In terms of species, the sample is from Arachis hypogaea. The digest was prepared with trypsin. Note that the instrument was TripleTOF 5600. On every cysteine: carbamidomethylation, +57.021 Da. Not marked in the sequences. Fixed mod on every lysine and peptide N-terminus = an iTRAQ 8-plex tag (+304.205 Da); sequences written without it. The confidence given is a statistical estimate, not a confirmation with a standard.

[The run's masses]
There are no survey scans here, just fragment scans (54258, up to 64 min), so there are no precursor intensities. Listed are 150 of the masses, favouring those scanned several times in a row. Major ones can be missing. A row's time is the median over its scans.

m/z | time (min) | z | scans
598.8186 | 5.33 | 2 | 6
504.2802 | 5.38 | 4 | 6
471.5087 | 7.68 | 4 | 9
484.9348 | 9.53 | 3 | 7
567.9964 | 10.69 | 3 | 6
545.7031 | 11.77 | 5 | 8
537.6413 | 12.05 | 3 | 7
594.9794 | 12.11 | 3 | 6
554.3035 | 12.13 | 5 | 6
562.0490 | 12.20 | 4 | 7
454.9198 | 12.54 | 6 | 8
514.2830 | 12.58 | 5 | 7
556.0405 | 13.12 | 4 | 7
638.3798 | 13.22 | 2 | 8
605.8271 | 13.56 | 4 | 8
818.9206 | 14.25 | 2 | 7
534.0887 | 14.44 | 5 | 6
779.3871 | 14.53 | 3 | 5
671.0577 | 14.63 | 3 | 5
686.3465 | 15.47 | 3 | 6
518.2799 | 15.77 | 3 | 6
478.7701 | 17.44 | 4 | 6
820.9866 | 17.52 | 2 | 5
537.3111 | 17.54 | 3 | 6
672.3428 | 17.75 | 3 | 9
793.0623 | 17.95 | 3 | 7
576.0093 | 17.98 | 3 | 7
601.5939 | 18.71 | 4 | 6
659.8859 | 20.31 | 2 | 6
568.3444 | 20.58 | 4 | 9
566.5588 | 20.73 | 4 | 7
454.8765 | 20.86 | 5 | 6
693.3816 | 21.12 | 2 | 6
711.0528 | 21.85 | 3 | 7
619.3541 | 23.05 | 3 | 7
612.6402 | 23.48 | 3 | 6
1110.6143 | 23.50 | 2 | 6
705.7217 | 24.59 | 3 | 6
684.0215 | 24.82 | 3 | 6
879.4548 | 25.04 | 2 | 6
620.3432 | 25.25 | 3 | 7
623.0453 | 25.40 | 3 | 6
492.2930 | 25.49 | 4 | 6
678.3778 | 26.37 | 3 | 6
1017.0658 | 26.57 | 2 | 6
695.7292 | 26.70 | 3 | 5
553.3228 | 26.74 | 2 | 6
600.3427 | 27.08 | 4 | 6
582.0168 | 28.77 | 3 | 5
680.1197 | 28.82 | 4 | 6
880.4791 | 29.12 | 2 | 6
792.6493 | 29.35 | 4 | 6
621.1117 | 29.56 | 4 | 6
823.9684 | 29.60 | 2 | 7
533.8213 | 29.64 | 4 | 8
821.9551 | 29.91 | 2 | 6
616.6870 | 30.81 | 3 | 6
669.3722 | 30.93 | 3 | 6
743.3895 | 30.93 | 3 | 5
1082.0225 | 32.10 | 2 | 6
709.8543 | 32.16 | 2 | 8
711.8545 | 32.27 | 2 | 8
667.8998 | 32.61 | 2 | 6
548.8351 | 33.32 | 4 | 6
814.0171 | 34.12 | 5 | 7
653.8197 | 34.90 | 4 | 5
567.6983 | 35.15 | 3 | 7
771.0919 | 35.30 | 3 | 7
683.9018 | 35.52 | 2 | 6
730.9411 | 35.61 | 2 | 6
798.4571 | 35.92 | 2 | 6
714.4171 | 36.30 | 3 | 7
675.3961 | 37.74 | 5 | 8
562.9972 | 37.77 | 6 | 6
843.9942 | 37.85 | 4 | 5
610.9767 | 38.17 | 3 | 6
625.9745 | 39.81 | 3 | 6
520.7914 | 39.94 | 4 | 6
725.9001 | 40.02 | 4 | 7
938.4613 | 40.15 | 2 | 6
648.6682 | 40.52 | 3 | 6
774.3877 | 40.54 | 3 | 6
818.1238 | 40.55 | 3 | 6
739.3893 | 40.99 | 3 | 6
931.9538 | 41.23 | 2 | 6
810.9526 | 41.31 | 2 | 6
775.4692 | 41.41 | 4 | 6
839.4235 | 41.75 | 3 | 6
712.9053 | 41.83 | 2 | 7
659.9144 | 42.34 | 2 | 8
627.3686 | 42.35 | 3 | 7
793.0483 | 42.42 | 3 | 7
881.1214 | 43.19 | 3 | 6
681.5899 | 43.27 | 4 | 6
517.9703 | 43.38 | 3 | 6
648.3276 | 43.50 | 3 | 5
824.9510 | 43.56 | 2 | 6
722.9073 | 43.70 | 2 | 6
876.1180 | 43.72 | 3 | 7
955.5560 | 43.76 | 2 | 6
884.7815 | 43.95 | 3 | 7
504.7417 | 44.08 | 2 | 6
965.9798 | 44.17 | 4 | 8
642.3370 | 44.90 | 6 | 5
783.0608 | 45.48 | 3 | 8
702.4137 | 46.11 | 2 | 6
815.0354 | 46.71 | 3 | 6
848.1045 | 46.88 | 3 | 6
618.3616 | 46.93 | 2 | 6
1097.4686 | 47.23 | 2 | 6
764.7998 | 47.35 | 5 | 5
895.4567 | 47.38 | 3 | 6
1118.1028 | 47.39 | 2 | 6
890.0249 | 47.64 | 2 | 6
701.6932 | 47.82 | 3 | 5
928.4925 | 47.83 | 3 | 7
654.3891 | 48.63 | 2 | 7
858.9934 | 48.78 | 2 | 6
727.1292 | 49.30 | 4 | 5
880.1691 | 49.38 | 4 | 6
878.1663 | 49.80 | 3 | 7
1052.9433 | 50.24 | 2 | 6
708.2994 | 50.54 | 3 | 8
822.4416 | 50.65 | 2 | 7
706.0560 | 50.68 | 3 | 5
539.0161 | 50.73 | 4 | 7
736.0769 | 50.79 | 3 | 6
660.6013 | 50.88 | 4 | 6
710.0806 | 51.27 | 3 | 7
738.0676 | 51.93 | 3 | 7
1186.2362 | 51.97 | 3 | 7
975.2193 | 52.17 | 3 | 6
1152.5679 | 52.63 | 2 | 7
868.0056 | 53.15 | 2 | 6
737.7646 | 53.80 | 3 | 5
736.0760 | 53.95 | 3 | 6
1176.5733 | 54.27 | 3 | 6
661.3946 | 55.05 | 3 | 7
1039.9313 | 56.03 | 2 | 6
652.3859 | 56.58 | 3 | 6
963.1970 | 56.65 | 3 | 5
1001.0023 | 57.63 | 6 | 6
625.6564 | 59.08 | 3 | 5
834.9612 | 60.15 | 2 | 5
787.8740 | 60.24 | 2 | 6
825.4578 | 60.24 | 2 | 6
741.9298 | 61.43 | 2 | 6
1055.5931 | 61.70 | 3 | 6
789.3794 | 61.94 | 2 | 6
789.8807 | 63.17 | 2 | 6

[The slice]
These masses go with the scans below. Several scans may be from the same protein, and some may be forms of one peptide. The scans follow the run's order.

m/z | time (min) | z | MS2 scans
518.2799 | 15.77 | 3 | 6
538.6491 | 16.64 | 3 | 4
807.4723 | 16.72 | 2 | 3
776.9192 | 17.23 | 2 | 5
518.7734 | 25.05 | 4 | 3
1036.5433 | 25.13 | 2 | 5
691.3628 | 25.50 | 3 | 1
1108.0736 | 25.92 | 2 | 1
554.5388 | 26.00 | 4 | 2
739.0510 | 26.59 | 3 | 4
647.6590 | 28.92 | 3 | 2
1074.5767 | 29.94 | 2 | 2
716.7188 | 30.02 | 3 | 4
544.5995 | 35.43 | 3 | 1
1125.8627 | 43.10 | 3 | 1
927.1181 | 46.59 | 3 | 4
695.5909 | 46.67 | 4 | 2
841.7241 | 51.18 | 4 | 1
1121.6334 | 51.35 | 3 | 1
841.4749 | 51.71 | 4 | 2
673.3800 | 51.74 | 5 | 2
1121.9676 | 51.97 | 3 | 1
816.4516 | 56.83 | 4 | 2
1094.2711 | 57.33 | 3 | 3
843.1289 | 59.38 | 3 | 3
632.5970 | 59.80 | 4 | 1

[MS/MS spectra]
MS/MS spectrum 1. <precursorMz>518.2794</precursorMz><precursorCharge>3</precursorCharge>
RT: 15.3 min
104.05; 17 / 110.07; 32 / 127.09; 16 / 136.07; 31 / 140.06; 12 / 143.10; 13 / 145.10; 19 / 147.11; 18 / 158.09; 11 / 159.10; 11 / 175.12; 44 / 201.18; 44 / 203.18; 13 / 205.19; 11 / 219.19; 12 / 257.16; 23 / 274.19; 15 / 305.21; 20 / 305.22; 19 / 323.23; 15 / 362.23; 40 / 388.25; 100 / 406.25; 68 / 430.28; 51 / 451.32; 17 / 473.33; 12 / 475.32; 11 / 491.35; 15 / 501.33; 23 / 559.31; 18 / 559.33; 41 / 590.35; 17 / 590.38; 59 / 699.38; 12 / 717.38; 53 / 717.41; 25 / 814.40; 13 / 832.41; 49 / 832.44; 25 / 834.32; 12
Fragment matches:
175.12,y1 +R
274.19,y2 +V
430.28,y4 +GV
559.33,y5 +E
717.38,y7 +GT
832.41,y8 +D
406.25,b1 +T
590.38,b3 +IA
158.09,y1-NH3
257.16,y2-NH3
699.38,y7-H2O
814.40,y8-H2O
501.33,b2-H2O
491.35,a2
104.05,M immonium
Peptide: TIAMDGTEGVVR (confidence 0.99)
Protein: ATP synthase subunit beta (Ahy_B09g099922, A0A444XW75)

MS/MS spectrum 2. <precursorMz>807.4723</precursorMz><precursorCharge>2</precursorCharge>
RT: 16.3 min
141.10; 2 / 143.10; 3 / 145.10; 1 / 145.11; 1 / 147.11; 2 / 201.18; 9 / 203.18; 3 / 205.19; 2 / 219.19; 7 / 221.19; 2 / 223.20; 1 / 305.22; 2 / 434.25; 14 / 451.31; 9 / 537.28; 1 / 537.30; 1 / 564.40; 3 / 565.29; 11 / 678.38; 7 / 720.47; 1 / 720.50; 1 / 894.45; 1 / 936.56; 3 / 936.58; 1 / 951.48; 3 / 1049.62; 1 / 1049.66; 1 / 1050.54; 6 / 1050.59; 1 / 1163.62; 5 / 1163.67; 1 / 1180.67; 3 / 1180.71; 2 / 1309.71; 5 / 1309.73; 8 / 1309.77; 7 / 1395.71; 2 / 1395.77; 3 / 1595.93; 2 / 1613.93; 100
Fragment matches:
451.31,y1 +K
564.40,y2 +I
720.50,y4 +GV
936.56,y6 +ES
1049.66,y7 +I
1180.71,y8 +M
434.25,b1 +E
565.29,b2 +M
678.38,b3 +I
894.45,b5 +ES
951.48,b6 +G
1050.54,b7 +V
1163.62,b8 +I
1163.67,y8-NH3
537.30,a2
1613.93,precursor
Peptide: EMIESGVIK (confidence 0.99)
Protein: ATP synthase subunit beta (Ahy_B09g099922, A0A444XW75)

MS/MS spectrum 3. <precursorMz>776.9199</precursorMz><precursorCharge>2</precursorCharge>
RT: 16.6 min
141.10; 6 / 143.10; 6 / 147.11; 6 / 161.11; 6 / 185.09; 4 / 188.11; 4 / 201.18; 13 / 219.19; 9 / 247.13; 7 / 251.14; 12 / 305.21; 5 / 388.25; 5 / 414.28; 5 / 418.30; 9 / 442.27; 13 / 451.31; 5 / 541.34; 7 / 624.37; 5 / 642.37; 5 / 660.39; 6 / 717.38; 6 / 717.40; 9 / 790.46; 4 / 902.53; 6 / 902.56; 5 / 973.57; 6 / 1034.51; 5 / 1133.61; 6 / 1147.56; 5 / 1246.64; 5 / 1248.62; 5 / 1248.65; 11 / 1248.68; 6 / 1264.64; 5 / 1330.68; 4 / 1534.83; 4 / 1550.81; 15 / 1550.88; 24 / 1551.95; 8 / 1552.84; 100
Fragment matches:
717.38,y7
1034.51,y10 +AMD
1147.56,y11 +I
1552.84,precursor
305.21,whole tag
Peptide: TIAMDGTEGVVR (confidence 0.90)
Protein: ATP synthase subunit beta (Ahy_B09g099922, A0A444XW75)

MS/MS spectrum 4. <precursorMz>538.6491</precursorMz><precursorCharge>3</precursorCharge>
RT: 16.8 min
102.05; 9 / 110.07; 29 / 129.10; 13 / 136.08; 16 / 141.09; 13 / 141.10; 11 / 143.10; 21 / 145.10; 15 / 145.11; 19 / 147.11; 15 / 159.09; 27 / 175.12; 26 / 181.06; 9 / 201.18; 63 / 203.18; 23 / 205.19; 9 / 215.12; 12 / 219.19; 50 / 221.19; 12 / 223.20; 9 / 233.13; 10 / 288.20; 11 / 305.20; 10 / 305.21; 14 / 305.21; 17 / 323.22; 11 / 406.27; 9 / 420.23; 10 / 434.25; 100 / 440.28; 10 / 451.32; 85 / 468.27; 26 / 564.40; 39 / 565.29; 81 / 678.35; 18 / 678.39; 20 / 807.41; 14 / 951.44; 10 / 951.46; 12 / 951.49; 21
Same neutral mass as scan 2, in a different charge state and at about the same time. Shared peaks include that scan's b1, b2, b3, b6, y1 and y2.
Fragment matches:
451.32,y1 +K
564.40,y2 +I
434.25,b1 +E
565.29,b2 +M
678.39,b3 +I
807.41,b4 +E
951.49,b6 +SG
406.27,a1
102.05,E immonium
305.21,whole tag
Peptide: EMIESGVIK (confidence 0.99)
Protein: ATP synthase subunit beta (Ahy_B09g099922, A0A444XW75)

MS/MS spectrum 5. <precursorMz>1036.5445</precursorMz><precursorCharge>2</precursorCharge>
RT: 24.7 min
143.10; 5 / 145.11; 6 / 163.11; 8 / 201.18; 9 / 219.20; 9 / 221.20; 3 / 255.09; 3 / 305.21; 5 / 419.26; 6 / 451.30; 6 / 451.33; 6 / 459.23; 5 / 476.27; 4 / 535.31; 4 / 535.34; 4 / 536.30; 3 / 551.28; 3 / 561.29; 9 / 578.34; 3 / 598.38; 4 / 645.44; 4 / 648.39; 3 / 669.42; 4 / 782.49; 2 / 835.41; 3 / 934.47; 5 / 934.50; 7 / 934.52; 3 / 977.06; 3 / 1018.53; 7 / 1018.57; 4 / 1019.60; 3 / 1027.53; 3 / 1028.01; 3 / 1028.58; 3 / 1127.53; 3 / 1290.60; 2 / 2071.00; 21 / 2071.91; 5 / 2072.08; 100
Fragment matches:
451.33,y1 +K
598.38,y2 +F
669.42,y3 +A
835.41,b5
1127.53,b7 +YE
1290.60,b8 +Y
1027.53,precursor-H2O++
1028.01,precursor-NH3++
2072.08,precursor
Peptide: AQSEN[Deamidated]YEYLAFK (confidence 0.50); or AQ[Deamidated]SENYEYLAFK (confidence 0.20)
Protein: Iso-Ara h3 (Q0GM57), if the peptide is right

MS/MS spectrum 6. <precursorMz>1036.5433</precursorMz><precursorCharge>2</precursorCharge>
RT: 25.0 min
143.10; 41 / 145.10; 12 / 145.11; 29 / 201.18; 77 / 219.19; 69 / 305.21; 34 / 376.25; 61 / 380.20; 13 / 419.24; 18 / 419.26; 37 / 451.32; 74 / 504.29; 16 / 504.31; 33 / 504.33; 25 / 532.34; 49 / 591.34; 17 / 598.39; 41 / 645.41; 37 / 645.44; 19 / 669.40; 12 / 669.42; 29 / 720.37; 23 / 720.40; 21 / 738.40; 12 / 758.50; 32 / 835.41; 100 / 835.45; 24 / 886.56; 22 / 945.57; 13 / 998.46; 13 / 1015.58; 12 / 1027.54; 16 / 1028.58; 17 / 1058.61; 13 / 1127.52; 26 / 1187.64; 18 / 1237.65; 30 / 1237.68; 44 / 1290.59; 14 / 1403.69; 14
Fragment matches:
451.32,y1 +K
598.39,y2 +F
669.42,y3 +A
945.57,y5 +YL
1237.68,y7 +YE
376.25,b1 +A
504.31,b2 +Q
591.34,b3 +S
720.37,b4 +E
835.41,b5 +N[Deamidated]
998.46,b6 +Y
1127.52,b7 +E
1290.59,b8 +Y
1027.54,precursor-H2O++
305.21,whole tag
Peptide: AQSEN[Deamidated]YEYLAFK (confidence 0.99)
Protein: Iso-Ara h3 (Q0GM57)

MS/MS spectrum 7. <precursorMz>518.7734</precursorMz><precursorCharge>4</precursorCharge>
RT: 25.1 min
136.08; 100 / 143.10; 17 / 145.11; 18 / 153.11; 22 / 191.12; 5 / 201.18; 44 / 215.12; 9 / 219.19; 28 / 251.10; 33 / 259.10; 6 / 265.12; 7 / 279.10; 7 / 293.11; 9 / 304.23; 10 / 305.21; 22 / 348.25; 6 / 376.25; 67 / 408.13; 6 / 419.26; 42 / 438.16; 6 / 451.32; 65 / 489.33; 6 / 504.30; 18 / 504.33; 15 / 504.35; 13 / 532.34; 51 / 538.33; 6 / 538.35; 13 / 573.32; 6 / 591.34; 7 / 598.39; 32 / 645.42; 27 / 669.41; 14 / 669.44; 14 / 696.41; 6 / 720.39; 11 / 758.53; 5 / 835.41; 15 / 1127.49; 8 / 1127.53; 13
Same neutral mass as scan 6, in a different charge state and at about the same time. The peaks in common include scan 6's b2, b3, b4, b5, b7, y1, y2 and y3.
Fragment matches:
451.32,y1 +K
598.39,y2 +F
669.41,y3 +A
376.25,b1 +A
504.30,b2 +Q
591.34,b3 +S
720.39,b4 +E
835.41,b5 +N[Deamidated]
1127.53,b7 +YE
573.32,b3-H2O
348.25,a1
251.10,internal-N[Deamidated]Y-CO
265.12,internal-YE-CO
279.10,internal-N[Deamidated]Y
293.11,internal-YE
136.08,Y immonium
305.21,whole tag
Peptide: AQSEN[Deamidated]YEYLAFK (confidence 0.99)
Protein: Iso-Ara h3 (Q0GM57)

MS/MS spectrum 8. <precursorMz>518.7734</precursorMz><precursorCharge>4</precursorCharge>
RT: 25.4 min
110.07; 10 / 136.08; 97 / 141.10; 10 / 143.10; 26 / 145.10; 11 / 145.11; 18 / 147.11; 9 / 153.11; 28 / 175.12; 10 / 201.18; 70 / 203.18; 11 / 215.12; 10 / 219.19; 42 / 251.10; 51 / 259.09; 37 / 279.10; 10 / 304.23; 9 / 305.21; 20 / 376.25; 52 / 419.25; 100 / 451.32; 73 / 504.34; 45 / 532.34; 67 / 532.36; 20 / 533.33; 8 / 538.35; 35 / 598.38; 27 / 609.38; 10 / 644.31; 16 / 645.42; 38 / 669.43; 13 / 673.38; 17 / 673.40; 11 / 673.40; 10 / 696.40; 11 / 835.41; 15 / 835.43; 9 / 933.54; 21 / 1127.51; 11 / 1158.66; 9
Same precursor as scan 7 and at about the same time. Shared peaks include scan 7's b1, b5, b7, y1, y2 and y3.
Fragment matches:
451.32,y1 +K
598.38,y2 +F
669.43,y3 +A
376.25,b1 +A
835.41,b5
1127.51,b7 +YE
136.08,Y immonium
305.21,whole tag
Peptide: AQSEN[Deamidated]YEYLAFK (confidence 0.85); or AQ[Deamidated]SENYEYLAFK (confidence 0.15)
Protein: Iso-Ara h3 (Q0GM57)

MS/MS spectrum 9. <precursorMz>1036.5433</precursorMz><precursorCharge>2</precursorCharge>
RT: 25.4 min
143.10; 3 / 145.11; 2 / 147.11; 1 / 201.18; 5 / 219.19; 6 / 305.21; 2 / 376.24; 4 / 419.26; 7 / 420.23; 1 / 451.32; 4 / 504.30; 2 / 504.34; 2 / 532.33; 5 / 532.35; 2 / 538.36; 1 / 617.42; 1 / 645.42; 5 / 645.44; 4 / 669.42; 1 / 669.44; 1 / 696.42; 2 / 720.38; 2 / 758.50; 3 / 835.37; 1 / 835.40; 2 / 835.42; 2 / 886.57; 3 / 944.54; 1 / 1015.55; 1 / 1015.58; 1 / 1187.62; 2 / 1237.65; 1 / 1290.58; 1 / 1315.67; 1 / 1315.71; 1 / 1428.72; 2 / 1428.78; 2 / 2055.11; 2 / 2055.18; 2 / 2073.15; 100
Same precursor as scan 6 and at about the same time. The peaks in common include that scan's b1, b2, b4, b5, b8, y1 and y3.
Fragment matches:
451.32,y1 +K
669.42,y3 +AF
1237.65,y7
376.24,b1 +A
504.30,b2 +Q
720.38,b4 +SE
835.40,b5 +N[Deamidated]
1290.58,b8 +YEY
305.21,whole tag
Peptide: AQSEN[Deamidated]YEYLAFK (confidence 0.85)
Protein: Iso-Ara h3 (Q0GM57)

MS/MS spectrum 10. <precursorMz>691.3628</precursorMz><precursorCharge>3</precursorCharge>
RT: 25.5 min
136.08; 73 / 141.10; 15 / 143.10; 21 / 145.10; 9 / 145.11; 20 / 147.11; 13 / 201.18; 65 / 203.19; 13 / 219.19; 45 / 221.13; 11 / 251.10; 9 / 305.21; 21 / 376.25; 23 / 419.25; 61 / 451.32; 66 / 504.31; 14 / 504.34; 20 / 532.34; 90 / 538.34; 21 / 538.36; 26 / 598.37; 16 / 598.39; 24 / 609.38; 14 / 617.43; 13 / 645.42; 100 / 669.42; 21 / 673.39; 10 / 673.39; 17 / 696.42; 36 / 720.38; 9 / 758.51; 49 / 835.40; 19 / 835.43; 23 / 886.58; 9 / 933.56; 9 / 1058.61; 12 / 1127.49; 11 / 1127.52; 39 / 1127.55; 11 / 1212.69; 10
The same neutral mass as scan 7, at another charge and at about the same time. Shared peaks include that scan's b1, b2, b4, b5, b7, y1, y2 and y3.
Fragment matches:
451.32,y1 +K
598.39,y2 +F
669.42,y3 +A
376.25,b1 +A
504.31,b2 +Q
720.38,b4 +SE
835.40,b5 +N[Deamidated]
1127.52,b7 +YE
136.08,Y immonium
Peptide: AQSEN[Deamidated]YEYLAFK (confidence 0.99)
Protein: Iso-Ara h3 (Q0GM57)

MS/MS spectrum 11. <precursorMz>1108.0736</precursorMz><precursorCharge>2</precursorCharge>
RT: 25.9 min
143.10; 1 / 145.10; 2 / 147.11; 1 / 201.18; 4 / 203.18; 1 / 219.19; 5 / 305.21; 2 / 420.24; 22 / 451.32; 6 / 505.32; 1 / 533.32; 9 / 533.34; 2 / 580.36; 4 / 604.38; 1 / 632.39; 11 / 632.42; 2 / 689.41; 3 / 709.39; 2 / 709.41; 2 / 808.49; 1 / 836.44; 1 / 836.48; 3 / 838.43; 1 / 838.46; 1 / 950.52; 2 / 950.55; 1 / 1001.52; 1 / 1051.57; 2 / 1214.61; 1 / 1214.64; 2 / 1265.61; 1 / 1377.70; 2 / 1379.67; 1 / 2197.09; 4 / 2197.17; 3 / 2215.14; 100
Fragment matches:
451.32,y1 +K
580.36,y2 +E
709.41,y3 +E
838.46,y4 +E
1001.52,y5 +Y
1265.61,y7 +TY
1379.67,y8 +N
420.24,b1 +D
533.32,b2 +I
632.39,b3 +V
689.41,b4 +G
836.48,b5 +F
950.52,b6 +N
1051.57,b7 +T
1214.64,b8 +Y
1377.70,b9 +Y
505.32,a2
808.49,a5
2215.14,precursor
Peptide: DIVGFNTYYEEEK (confidence 0.99)
Protein: Uncharacterized protein (Ahy_A04g017068, A0A445D9V5)

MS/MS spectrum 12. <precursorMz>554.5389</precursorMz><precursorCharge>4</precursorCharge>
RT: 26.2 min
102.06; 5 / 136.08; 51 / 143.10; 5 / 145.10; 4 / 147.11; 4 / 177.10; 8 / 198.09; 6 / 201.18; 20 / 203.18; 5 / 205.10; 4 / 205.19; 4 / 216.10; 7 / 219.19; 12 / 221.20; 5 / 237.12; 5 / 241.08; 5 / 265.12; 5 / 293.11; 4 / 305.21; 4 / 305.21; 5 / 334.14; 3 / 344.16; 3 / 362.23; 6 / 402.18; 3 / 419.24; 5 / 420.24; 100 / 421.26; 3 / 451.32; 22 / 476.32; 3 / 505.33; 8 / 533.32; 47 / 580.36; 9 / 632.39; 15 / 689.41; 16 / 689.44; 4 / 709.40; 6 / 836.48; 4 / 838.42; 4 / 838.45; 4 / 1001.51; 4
The same neutral mass as scan 11, in a different charge state and at about the same time. Recurring here: that scan's b3, b4, b5, y1, y2, y3, y4 and y5.
Fragment matches:
451.32,y1 +K
580.36,y2 +E
709.40,y3 +E
838.45,y4 +E
1001.51,y5 +Y
420.24,b1 +D
533.32,b2 +I
632.39,b3 +V
689.41,b4 +G
836.48,b5 +F
505.33,a2
177.10,internal-GF-CO
198.09,internal-NT-H2O
205.10,internal-GF
216.10,internal-NT
293.11,internal-YE
102.06,E immonium
136.08,Y immonium
305.21,whole tag
Peptide: DIVGFNTYYEEEK (confidence 0.99)
Protein: Uncharacterized protein (Ahy_A04g017068, A0A445D9V5)

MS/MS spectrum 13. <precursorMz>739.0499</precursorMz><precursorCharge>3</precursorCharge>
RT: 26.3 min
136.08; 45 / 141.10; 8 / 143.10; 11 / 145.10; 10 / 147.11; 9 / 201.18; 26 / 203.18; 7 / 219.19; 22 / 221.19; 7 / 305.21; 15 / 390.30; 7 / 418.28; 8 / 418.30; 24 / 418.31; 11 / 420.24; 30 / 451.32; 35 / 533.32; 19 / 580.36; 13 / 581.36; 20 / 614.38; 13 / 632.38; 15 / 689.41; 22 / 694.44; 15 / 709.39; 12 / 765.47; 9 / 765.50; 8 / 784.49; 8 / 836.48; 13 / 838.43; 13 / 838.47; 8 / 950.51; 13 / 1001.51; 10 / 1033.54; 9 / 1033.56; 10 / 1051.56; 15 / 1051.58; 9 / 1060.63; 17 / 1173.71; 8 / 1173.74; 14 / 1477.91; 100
Same neutral mass as scan 12, at another charge and at about the same time. Recurring here: scan 12's b3, b4, b5, y1, y2, y3, y4 and y5.
Fragment matches:
451.32,y1 +K
580.36,y2 +E
709.39,y3 +E
838.43,y4 +E
1001.51,y5 +Y
420.24,b1 +D
533.32,b2 +I
632.38,b3 +V
689.41,b4 +G
836.48,b5 +F
950.51,b6 +N
1051.58,b7 +T
614.38,b3-H2O
1033.56,b7-H2O
136.08,Y immonium
305.21,whole tag
Peptide: DIVGFNTYYEEEK (confidence 0.99)
Protein: Uncharacterized protein (Ahy_A04g017068, A0A445D9V5)

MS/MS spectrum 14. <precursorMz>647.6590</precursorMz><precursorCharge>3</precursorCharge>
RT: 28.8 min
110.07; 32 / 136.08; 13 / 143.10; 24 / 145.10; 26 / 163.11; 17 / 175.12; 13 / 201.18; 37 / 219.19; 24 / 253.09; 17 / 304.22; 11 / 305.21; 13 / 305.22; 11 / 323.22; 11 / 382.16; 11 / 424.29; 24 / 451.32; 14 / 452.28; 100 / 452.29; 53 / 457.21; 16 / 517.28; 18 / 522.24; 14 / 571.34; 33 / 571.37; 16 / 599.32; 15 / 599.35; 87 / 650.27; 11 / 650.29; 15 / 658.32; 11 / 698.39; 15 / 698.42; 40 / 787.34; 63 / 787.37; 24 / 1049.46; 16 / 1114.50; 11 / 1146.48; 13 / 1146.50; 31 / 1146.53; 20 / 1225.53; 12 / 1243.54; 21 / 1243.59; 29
Fragment matches:
522.24,y4
650.29,y5 +Q
787.34,y6 +H
1049.46,y8 +FD
1146.50,y9 +P
1243.54,y10 +P
452.28,b1 +F
599.35,b2 +F
698.42,b3 +V
1225.53,y10-H2O
424.29,a1
571.34,a2
253.09,internal-DH
110.07,H immonium
Peptide: FFVPPFDHQSMRE (confidence 0.99)
Protein: Iso-Ara h3 (Q0GM57)

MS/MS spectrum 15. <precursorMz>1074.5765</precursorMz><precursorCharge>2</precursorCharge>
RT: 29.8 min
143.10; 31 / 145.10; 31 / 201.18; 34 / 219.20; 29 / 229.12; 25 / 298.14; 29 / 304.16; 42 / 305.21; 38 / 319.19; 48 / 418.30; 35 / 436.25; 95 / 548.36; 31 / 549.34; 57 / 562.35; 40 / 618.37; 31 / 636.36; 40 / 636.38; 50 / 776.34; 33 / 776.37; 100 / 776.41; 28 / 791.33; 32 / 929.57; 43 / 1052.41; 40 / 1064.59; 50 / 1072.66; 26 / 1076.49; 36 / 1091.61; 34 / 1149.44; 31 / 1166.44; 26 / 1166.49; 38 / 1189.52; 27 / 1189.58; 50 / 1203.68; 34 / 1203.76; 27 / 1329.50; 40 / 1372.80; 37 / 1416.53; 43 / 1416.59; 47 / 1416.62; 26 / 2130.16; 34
Fragment matches:
776.37,y6
1076.49,y9 +GQD
1189.58,y10 +L
436.25,b1 +M
549.34,b2 +L
636.38,b3 +S
1072.66,b7
1372.80,b10 +GQD
618.37,b3-H2O
305.21,whole tag
Peptide: MLSPLILGQDHYETAR (confidence 0.90)
Protein: ATP synthase subunit beta (Ahy_B09g099922, A0A444XW75)

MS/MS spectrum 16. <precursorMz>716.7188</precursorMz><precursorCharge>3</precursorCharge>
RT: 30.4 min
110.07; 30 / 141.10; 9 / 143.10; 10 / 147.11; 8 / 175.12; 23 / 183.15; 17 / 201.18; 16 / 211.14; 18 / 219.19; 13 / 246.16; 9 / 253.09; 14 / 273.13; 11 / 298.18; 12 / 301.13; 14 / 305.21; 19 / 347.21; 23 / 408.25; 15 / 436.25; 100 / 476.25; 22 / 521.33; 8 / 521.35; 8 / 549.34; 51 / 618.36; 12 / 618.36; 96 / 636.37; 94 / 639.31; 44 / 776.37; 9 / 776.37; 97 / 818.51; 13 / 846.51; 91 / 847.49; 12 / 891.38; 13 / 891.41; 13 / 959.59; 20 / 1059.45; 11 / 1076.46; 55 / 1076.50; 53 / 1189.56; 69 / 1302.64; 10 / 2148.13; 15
Same neutral mass as scan 15, in a different charge state. The peaks in common include scan 15's b1, b2, b3, y6, y9 and y10.
Fragment matches:
175.12,y1 +R
246.16,y2 +A
347.21,y3 +T
476.25,y4 +E
639.31,y5 +Y
776.37,y6 +H
891.38,y7 +D
1076.46,y9 +GQ
1189.56,y10 +L
1302.64,y11 +I
436.25,b1 +M
549.34,b2 +L
636.37,b3 +S
846.51,b5 +PL
959.59,b6 +I
1059.45,y9-NH3
618.36,b3-H2O
408.25,a1
521.35,a2
818.51,a5
2148.13,precursor
183.15,internal-PL-CO
211.14,internal-PL
253.09,internal-DH
273.13,internal-HY-CO
298.18,internal-LSP
301.13,internal-HY
110.07,H immonium
305.21,whole tag
Peptide: MLSPLILGQDHYETAR (confidence 0.99)
Protein: ATP synthase subunit beta (Ahy_B09g099922, A0A444XW75)

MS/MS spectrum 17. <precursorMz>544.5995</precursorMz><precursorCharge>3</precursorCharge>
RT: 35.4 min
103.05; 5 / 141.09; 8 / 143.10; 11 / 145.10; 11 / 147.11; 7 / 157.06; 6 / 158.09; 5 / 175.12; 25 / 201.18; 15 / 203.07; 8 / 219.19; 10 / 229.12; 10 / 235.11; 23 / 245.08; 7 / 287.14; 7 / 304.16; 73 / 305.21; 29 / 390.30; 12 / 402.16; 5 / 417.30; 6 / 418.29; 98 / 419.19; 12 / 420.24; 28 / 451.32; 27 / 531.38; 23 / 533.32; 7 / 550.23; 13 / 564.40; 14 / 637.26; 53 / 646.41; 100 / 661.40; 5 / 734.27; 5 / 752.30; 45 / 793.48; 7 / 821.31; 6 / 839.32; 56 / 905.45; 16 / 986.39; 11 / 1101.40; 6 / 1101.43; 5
Fragment matches:
175.12,y1 +R
304.16,y2 +E
419.19,y3 +D
550.23,y4 +M
637.26,y5 +S
752.30,y6 +D
839.32,y7 +S
986.39,y8 +F
1101.43,y9 +D
418.29,b1 +L
531.38,b2 +L
646.41,b3 +D
793.48,b4 +F
158.09,y1-NH3
287.14,y2-NH3
402.16,y3-NH3
734.27,y6-H2O
821.31,y7-H2O
390.30,a1
203.07,internal-SD
229.12,internal-LD
235.11,internal-FS
245.08,internal-DE
Peptide: LLDFSDSMDER (confidence 0.99)
Protein: Uncharacterized protein (Ahy_A04g017068, A0A445D9V5)

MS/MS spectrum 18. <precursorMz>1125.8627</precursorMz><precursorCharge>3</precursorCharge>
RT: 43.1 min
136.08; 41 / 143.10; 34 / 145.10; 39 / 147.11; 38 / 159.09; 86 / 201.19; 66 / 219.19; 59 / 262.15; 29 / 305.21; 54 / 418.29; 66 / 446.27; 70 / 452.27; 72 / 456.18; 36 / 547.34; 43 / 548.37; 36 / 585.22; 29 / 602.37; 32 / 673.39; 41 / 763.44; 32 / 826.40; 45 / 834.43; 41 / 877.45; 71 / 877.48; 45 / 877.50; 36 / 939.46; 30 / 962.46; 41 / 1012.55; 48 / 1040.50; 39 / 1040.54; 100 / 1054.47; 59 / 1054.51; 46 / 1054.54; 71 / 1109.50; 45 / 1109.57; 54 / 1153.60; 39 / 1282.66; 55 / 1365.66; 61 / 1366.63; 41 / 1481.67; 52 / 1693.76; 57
Fragment matches:
262.15,y2 +SR
446.27,y4 +AL
673.39,y7 +AGV
962.46,y9 +Q[Deamidated]C
1366.63,y12 +QEF
1481.67,y13 +N[Deamidated]
418.29,b1 +I
547.34,b2 +E
877.45,b6
1040.50,b7 +Y
1153.60,b8 +I
1282.66,b9 +E
1365.66,b10-H2O
136.08,Y immonium
159.09,W immonium
305.21,whole tag
Peptide: IESEGGYIETWNPNN[Deamidated]QEFQ[Deamidated]CAGVALSR (confidence 0.35); or IESEGGYIETWNPNN[Deamidated]Q[Deamidated]EFQCAGVALSR (confidence 0.10); or IESEGGYIETWNPNNQEFQ[Deamidated]CAGVALSR picked at isotope +1 (confidence 0.05); or IESEGGYIETWNPNN[Deamidated]QEFQCAGVALSR picked at isotope +1 (confidence 0.05)
Protein: Iso-Ara h3 (Q0GM57), if the peptide is right

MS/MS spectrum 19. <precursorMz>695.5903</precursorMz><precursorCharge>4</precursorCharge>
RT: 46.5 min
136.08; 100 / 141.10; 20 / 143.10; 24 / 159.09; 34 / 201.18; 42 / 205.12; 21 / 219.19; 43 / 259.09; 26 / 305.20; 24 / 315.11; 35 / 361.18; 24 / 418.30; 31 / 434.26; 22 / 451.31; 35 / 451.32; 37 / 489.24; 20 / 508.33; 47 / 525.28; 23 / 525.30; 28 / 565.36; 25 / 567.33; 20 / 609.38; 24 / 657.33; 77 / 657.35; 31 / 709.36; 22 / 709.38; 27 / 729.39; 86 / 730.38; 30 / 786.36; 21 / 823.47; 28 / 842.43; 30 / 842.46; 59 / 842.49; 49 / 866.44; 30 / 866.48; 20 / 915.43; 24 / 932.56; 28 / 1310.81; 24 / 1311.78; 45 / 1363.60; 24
Fragment matches:
361.18,y3 +EGR
489.24,y4 +Q
657.33,y6 +PA
915.43,y8 +EE
1363.60,y12
525.30,b2 +GY
729.39,b4 +FG
842.46,b5 +L
315.11,internal-PGC
136.08,Y immonium
Peptide: GYFGLIFPGCPSTYEEPAQEGR (confidence 0.90)
Protein: Iso-Ara h3 (Q0GM57)

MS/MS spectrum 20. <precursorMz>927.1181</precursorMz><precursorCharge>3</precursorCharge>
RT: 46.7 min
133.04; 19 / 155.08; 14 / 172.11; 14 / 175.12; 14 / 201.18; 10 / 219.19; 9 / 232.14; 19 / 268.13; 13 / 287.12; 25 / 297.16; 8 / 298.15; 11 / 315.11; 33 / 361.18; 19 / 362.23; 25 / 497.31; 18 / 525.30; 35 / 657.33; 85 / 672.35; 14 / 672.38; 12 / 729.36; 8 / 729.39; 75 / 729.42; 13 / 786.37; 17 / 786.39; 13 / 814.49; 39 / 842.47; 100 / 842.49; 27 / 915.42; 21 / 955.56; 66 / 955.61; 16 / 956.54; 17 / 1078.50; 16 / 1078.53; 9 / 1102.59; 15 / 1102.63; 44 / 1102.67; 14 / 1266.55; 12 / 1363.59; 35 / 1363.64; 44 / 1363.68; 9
The same neutral mass as scan 19, in a different charge state and at about the same time. Shared peaks include scan 19's b2, b4, b5, y3, y6, y8 and y12.
Fragment matches:
175.12,y1 +R
232.14,y2 +G
361.18,y3 +E
657.33,y6 +PAQ
786.37,y7 +E
915.42,y8 +E
1078.50,y9 +Y
1266.55,y11 +ST
1363.59,y12 +P
362.23,b1 +G
525.30,b2 +Y
672.38,b3 +F
729.39,b4 +G
842.47,b5 +L
955.56,b6 +I
1102.63,b7 +F
497.31,a2
155.08,internal-PG
297.16,internal-PAQ
315.11,internal-PGC
133.04,C(cam) immonium
Peptide: GYFGLIFPGCPSTYEEPAQEGR (confidence 0.99)
Protein: Iso-Ara h3 (Q0GM57)

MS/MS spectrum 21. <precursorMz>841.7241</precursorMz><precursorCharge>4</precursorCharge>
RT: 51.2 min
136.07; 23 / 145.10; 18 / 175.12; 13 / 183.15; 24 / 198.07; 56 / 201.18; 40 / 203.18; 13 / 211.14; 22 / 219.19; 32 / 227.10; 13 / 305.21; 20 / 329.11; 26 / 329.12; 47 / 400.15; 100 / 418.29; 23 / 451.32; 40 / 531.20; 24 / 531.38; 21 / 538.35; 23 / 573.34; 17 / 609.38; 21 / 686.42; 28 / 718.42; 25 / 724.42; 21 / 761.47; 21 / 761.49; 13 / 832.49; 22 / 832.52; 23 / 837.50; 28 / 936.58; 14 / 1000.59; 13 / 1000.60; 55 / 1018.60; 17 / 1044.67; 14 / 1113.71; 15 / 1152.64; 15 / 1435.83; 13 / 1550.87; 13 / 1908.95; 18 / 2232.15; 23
Fragment matches:
175.12,y1 +R
1044.67,y6
1435.83,y10
718.42,y10++
1550.87,y11 +N[Deamidated]
1908.95,y15
2232.15,y18 +PII
418.29,b1 +L
531.38,b2 +L
761.47,b4 +TE
832.52,b5 +A
1018.60,b7 +VS
1000.60,b7-H2O
136.07,Y immonium
305.21,whole tag
Peptide: LLTEAVSIPIIGDADN[Deamidated]GYGNPINLKR picked at isotope +1 (confidence 0.90)
Protein: Uncharacterized protein (Ahy_A04g017068, A0A445D9V5)

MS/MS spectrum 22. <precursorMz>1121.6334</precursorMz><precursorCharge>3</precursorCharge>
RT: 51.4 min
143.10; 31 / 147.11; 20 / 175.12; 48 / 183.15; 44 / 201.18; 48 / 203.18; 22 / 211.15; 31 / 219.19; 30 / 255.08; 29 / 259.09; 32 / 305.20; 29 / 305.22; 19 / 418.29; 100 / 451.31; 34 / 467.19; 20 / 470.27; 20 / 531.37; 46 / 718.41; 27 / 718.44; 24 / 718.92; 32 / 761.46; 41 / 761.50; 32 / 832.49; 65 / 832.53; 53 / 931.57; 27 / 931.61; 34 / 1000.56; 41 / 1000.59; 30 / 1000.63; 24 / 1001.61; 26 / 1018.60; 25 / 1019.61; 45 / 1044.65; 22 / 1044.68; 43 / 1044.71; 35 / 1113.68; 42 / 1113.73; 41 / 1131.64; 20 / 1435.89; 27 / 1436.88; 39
Fragment matches:
175.12,y1 +R
1044.68,y6
718.41,y10++
418.29,b1 +L
531.37,b2 +L
761.46,b4 +TE
832.49,b5 +A
931.57,b6 +V
1018.60,b7 +S
1000.59,b7-H2O
1113.68,b8-H2O
1436.88,b11-H2O
Peptide: LLTEAVSIPIIGDADN[Deamidated]GYGNPINLKR (confidence 0.45); or LLTEAVSIPIIGDADNGYGNPINLKR picked at isotope +1 (confidence 0.25); or LLTEAVSIPIIGDADNGYGN[Deamidated]PINLKR (confidence 0.10)
Protein: Uncharacterized protein (Ahy_A04g017068, A0A445D9V5), if the peptide is right

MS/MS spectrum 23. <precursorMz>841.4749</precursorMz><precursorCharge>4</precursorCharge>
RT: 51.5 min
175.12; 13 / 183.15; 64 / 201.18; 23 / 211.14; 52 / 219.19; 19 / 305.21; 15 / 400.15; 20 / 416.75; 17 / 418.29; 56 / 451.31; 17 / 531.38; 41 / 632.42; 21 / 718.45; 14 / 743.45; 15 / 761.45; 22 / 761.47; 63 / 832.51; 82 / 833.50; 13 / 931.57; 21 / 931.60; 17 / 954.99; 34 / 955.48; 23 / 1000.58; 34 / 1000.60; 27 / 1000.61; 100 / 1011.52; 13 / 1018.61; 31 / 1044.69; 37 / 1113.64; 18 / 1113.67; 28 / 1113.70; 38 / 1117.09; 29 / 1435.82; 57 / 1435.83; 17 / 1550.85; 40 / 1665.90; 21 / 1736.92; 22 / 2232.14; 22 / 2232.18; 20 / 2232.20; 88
Fragment matches:
175.12,y1 +R
1044.69,y6
1435.83,y10
1550.85,y11 +N[Deamidated]
1665.90,y12 +D
1736.92,y13 +A
954.99,y15++ +GD
1011.52,y16++ +I
2232.20,y18 +PI
418.29,b1 +L
531.38,b2 +L
632.42,b3 +T
761.47,b4 +E
832.51,b5 +A
931.57,b6 +V
1018.61,b7 +S
743.45,b4-H2O
1000.60,b7-H2O
1113.67,b8-H2O
183.15,internal-IP-CO
211.14,internal-IP
305.21,whole tag
Peptide: LLTEAVSIPIIGDADN[Deamidated]GYGNPINLKR (confidence 0.95)
Protein: Uncharacterized protein (Ahy_A04g017068, A0A445D9V5)

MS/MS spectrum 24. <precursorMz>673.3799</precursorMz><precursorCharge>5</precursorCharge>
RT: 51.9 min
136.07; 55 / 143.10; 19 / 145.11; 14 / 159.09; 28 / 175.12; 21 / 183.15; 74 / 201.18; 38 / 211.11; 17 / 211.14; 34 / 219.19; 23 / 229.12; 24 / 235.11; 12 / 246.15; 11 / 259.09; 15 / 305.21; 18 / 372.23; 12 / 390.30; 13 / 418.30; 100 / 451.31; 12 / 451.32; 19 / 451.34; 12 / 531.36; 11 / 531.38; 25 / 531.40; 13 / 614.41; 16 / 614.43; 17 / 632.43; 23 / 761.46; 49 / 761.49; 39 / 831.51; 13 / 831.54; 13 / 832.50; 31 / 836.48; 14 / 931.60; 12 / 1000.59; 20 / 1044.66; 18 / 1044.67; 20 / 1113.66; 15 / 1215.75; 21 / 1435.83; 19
The same neutral mass as scan 23, at another charge and at about the same time. The peaks in common include that scan's b1, b2, b3, b4, b5, y1, y6 and y10.
Fragment matches:
175.12,y1 +R
1044.67,y6
1215.75,y8 +GN
1435.83,y10 +GY
418.30,b1 +L
531.38,b2 +L
632.43,b3 +T
761.46,b4 +E
832.50,b5 +A
614.41,b3-H2O
1000.59,b7-H2O
1113.66,b8-H2O
390.30,a1
183.15,internal-IP-CO
211.14,internal-IP
136.07,Y immonium
Peptide: LLTEAVSIPIIGDADN[Deamidated]GYGNPINLKR (confidence 0.70); or LLTEAVSIPIIGDADNGYGNPINLKR picked at isotope +1 (confidence 0.05)
Protein: Uncharacterized protein (Ahy_A04g017068, A0A445D9V5), if the peptide is right

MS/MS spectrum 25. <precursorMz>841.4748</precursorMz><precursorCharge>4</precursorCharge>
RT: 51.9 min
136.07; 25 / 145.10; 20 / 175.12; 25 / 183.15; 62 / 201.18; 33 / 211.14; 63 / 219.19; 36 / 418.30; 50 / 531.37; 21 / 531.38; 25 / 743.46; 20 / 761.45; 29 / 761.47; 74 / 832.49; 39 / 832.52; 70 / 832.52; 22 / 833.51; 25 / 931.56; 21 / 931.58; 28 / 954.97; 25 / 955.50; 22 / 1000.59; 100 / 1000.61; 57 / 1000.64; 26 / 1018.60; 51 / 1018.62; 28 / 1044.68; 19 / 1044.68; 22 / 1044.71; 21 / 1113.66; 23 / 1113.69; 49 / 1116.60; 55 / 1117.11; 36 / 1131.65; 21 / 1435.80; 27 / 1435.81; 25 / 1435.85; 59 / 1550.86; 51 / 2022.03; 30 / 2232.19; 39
The same precursor as scan 23 and at about the same time. Shared peaks include scan 23's b6, b7, y1, y6, y10, y11, y15++ and y18.
Fragment matches:
175.12,y1 +R
1044.68,y6
1435.81,y10
1550.86,y11 +N[Deamidated]
954.97,y15++
2022.03,y16 +I
2232.19,y18 +PI
1116.60,y18++
418.30,b1 +L
531.38,b2 +L
761.47,b4 +TE
832.52,b5 +A
931.58,b6 +V
1018.60,b7 +S
743.46,b4-H2O
1000.59,b7-H2O
1113.69,b8-H2O
183.15,internal-IP-CO
211.14,internal-IP
136.07,Y immonium
Peptide: LLTEAVSIPIIGDADN[Deamidated]GYGNPINLKR (confidence 0.95)
Protein: Uncharacterized protein (Ahy_A04g017068, A0A445D9V5)

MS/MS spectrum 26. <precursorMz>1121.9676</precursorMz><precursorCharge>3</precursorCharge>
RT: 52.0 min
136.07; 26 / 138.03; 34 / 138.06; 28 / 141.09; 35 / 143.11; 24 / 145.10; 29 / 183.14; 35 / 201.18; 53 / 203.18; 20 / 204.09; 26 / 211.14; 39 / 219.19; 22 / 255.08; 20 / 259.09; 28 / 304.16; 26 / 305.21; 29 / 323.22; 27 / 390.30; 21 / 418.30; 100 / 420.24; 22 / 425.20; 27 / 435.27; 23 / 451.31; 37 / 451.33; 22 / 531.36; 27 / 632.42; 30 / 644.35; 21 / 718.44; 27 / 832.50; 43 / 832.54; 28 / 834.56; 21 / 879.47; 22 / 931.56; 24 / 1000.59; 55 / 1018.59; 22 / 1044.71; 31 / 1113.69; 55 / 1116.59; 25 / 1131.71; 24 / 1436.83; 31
Fragment matches:
834.56,y4
1116.59,y18++
418.30,b1 +L
632.42,b3 +LT
832.50,b5 +EA
931.56,b6 +V
1018.59,b7 +S
1131.71,b8 +I
1000.59,b7-H2O
1113.69,b8-H2O
390.30,a1
136.07,Y immonium
Peptide: LLTEAVSIPIIGDADN[Deamidated]GYGNPINLKR picked at isotope +1 (confidence 0.65); or LLTEAVSIPIIGDADNGYGNPINLKR picked at isotope +2 (confidence 0.10); or LLTEAVSIPIIGDADNGYGN[Deamidated]PINLKR picked at isotope +1 (confidence 0.05); or LLTEAVSIPIIGDADNGYGNPIN[Deamidated]LKR picked at isotope +1 (confidence 0.05)
Protein: Uncharacterized protein (Ahy_A04g017068, A0A445D9V5)

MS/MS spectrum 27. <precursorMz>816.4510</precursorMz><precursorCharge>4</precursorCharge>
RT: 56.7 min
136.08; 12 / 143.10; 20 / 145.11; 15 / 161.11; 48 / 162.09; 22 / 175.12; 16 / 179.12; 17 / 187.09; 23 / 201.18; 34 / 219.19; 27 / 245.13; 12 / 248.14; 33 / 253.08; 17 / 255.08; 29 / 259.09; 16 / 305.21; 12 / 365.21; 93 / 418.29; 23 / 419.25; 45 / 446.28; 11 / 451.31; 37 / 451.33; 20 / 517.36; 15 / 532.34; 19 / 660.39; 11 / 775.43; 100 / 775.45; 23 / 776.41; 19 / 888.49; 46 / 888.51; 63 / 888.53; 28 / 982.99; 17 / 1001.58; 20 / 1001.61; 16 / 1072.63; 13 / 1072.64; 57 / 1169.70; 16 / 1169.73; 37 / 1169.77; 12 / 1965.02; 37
Fragment matches:
175.12,y1 +R
446.28,y4 +TVA
1965.02,y15
982.99,y15++
419.25,b1 +N
532.34,b2 +L
660.39,b3 +Q
775.43,b4 +D
888.51,b5 +I
1001.58,b6 +I
1072.63,b7 +A
Peptide: NLQDIIAILGMD[Dehydrated]ELSEDDKLTVAR (confidence 0.10); or NLQDIIAILGMDELSED[Dehydrated]DKLTVAR (confidence 0.10); or NLQDIIAILGMDELSEDD[Dehydrated]KLTVAR (confidence 0.10)
Protein: ATP synthase subunit beta (Ahy_B09g099922, A0A444XW75), if the peptide is right

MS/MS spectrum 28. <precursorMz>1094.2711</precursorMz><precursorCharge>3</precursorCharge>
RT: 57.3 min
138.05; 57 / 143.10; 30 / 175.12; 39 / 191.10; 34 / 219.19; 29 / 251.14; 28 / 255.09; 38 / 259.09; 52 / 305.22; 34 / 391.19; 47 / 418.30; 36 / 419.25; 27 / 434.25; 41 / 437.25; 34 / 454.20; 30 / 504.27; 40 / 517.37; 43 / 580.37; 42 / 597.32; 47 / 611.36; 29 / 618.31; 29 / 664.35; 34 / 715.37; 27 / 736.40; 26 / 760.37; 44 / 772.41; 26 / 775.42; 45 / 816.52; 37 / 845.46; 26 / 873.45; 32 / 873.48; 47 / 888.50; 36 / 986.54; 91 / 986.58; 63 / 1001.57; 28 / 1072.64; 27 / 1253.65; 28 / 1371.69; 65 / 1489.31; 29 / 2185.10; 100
Fragment matches:
175.12,y1 +R
611.36,y8++
419.25,b1 +N
775.42,b4 +LQD
888.50,b5 +I
Peptide: NLQDIIAILGMDELSEDDKLTVAR (confidence 0.90)
Protein: ATP synthase subunit beta (Ahy_B09g099922, A0A444XW75)

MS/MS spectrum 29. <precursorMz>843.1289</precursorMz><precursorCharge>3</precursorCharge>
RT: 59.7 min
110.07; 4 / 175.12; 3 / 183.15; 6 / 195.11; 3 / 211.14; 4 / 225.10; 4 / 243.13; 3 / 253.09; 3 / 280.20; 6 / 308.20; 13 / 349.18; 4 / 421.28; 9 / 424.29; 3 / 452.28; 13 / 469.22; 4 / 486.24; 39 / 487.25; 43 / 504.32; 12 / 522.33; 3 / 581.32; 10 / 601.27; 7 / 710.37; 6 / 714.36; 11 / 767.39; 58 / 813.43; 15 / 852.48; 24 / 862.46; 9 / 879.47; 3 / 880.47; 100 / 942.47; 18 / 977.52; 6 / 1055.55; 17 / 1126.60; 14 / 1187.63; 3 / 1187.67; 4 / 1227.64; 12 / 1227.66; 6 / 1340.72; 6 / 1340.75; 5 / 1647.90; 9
Fragment matches:
175.12,y1 +R
349.18,y3 +SS
486.24,y4 +H
601.27,y5 +D
714.36,y6 +L
813.43,y7 +V
942.47,y8 +E
1055.55,y9 +L
1126.60,y10 +A
1227.64,y11 +T
1340.72,y12 +L
1647.90,y15 +PPI
452.28,b1 +F
581.32,b2 +E
710.37,b3 +E
767.39,b4 +G
880.47,b5 +L
977.52,b6 +P
1187.67,b8 +PI
469.22,y4-NH3
862.46,b5-H2O
424.29,a1
852.48,a5
183.15,internal-LP-CO
195.11,internal-PP
211.14,internal-LP
225.10,internal-HS
243.13,internal-LE
253.09,internal-DH
308.20,internal-LPP
421.28,internal-LPPI
522.33,internal-PPILT
110.07,H immonium
Peptide: FEEGLPPILTALEVLDHSSR (confidence 0.99)
Protein: ATP synthase subunit beta (Ahy_B09g099922, A0A444XW75)

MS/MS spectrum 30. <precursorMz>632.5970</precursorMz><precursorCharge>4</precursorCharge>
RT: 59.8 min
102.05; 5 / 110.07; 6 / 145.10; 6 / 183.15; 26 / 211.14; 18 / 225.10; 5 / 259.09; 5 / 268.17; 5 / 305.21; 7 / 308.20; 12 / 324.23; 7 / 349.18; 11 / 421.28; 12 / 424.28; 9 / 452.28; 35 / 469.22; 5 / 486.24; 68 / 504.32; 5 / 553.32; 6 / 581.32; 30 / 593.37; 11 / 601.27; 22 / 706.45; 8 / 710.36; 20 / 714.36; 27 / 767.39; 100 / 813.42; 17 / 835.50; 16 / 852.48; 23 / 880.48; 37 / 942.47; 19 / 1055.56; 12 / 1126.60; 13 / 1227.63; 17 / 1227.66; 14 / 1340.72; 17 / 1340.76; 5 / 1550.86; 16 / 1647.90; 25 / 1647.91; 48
The same neutral mass as scan 29, in a different charge state and at about the same time. The peaks in common include scan 29's y6, y7, y8, y9, y10, y11, y12 and y15.
Fragment matches:
349.18,y3 +SSR
486.24,y4 +H
601.27,y5 +D
714.36,y6 +L
813.42,y7 +V
942.47,y8 +E
1055.56,y9 +L
1126.60,y10 +A
1227.63,y11 +T
1340.72,y12 +L
1550.86,y14 +PI
1647.90,y15 +P
452.28,b1 +F
581.32,b2 +E
710.36,b3 +E
767.39,b4 +G
880.48,b5 +L
469.22,y4-NH3
424.28,a1
553.32,a2
852.48,a5
183.15,internal-LP-CO
211.14,internal-LP
225.10,internal-HS
259.09,internal-EE
268.17,internal-GLP
308.20,internal-LPP
324.23,internal-PIL
421.28,internal-LPPI
593.37,internal-PPILTA
102.05,E immonium
110.07,H immonium
Peptide: FEEGLPPILTALEVLDHSSR (confidence 0.99)
Protein: ATP synthase subunit beta (Ahy_B09g099922, A0A444XW75)

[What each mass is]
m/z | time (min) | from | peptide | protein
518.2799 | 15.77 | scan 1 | TIAMDGTEGVVR | ATP synthase subunit beta (A0A444XW75)
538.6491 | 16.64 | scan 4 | EMIESGVIK | ATP synthase subunit beta (A0A444XW75)
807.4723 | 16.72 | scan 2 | EMIESGVIK | ATP synthase subunit beta (A0A444XW75)
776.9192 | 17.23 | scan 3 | TIAMDGTEGVVR | ATP synthase subunit beta (A0A444XW75)
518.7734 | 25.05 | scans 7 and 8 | AQSEN[Deamidated]YEYLAFK | Iso-Ara h3 (Q0GM57)
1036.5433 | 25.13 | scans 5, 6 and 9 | AQSEN[Deamidated]YEYLAFK | Iso-Ara h3 (Q0GM57)
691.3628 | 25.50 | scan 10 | AQSEN[Deamidated]YEYLAFK | Iso-Ara h3 (Q0GM57)
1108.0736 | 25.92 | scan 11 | DIVGFNTYYEEEK | Uncharacterized protein (A0A445D9V5)
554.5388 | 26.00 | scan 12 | DIVGFNTYYEEEK | Uncharacterized protein (A0A445D9V5)
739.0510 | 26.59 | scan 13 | DIVGFNTYYEEEK | Uncharacterized protein (A0A445D9V5)
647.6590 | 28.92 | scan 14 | FFVPPFDHQSMRE | Iso-Ara h3 (Q0GM57)
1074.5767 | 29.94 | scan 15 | MLSPLILGQDHYETAR | ATP synthase subunit beta (A0A444XW75)
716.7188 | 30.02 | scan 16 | MLSPLILGQDHYETAR | ATP synthase subunit beta (A0A444XW75)
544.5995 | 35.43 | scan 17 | LLDFSDSMDER | Uncharacterized protein (A0A445D9V5)
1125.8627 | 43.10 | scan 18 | IESEGGYIETWNPNN[Deamidated]QEFQ[Deamidated]CAGVALSR (only a guess) | Iso-Ara h3 (Q0GM57), if the peptide is right
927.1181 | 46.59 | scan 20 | GYFGLIFPGCPSTYEEPAQEGR | Iso-Ara h3 (Q0GM57)
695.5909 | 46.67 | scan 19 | GYFGLIFPGCPSTYEEPAQEGR | Iso-Ara h3 (Q0GM57)
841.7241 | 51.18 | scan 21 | LLTEAVSIPIIGDADN[Deamidated]GYGNPINLKR picked at isotope +1 | Uncharacterized protein (A0A445D9V5)
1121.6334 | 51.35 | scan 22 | LLTEAVSIPIIGDADN[Deamidated]GYGNPINLKR (only a guess) | Uncharacterized protein (A0A445D9V5), if the peptide is right
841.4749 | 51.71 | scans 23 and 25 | LLTEAVSIPIIGDADN[Deamidated]GYGNPINLKR | Uncharacterized protein (A0A445D9V5)
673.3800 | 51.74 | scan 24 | LLTEAVSIPIIGDADN[Deamidated]GYGNPINLKR (uncertain) | Uncharacterized protein (A0A445D9V5), if the peptide is right
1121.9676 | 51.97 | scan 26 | LLTEAVSIPIIGDADN[Deamidated]GYGNPINLKR picked at isotope +1 (uncertain) | Uncharacterized protein (A0A445D9V5)
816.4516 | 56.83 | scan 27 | NLQDIIAILGMD[Dehydrated]ELSEDDKLTVAR (only a guess) | ATP synthase subunit beta (A0A444XW75), if the peptide is right
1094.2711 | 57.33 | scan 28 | NLQDIIAILGMDELSEDDKLTVAR | ATP synthase subunit beta (A0A444XW75)
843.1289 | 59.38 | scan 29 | FEEGLPPILTALEVLDHSSR | ATP synthase subunit beta (A0A444XW75)
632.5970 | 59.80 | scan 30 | FEEGLPPILTALEVLDHSSR | ATP synthase subunit beta (A0A444XW75)

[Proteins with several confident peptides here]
- Scans 1, 2, 3, 4, 15, 16, 28, 29 and 30: 5 peptides of ATP synthase subunit beta (Ahy_B09g099922, A0A444XW75). These scans cover residues 104-123, 139-150, 288-296, 448-463 and 474-497 of its 570 residues. Scan 27 may belong here too.
- Scans 6, 7, 8, 9, 10, 14, 19 and 20: 3 peptides of Iso-Ara h3 (Q0GM57). These scans cover residues 99-120, 440-451 and 498-510 of its 512 residues. Scans 5 and 18 may belong here too.
- Scans 11, 12, 13, 17, 21, 23, 25 and 26: 3 peptides of Uncharacterized protein (Ahy_A04g017068, A0A445D9V5). These scans cover residues 154-179, 357-369 and 425-435 of its 446 residues. Scans 22 and 24 may belong here too.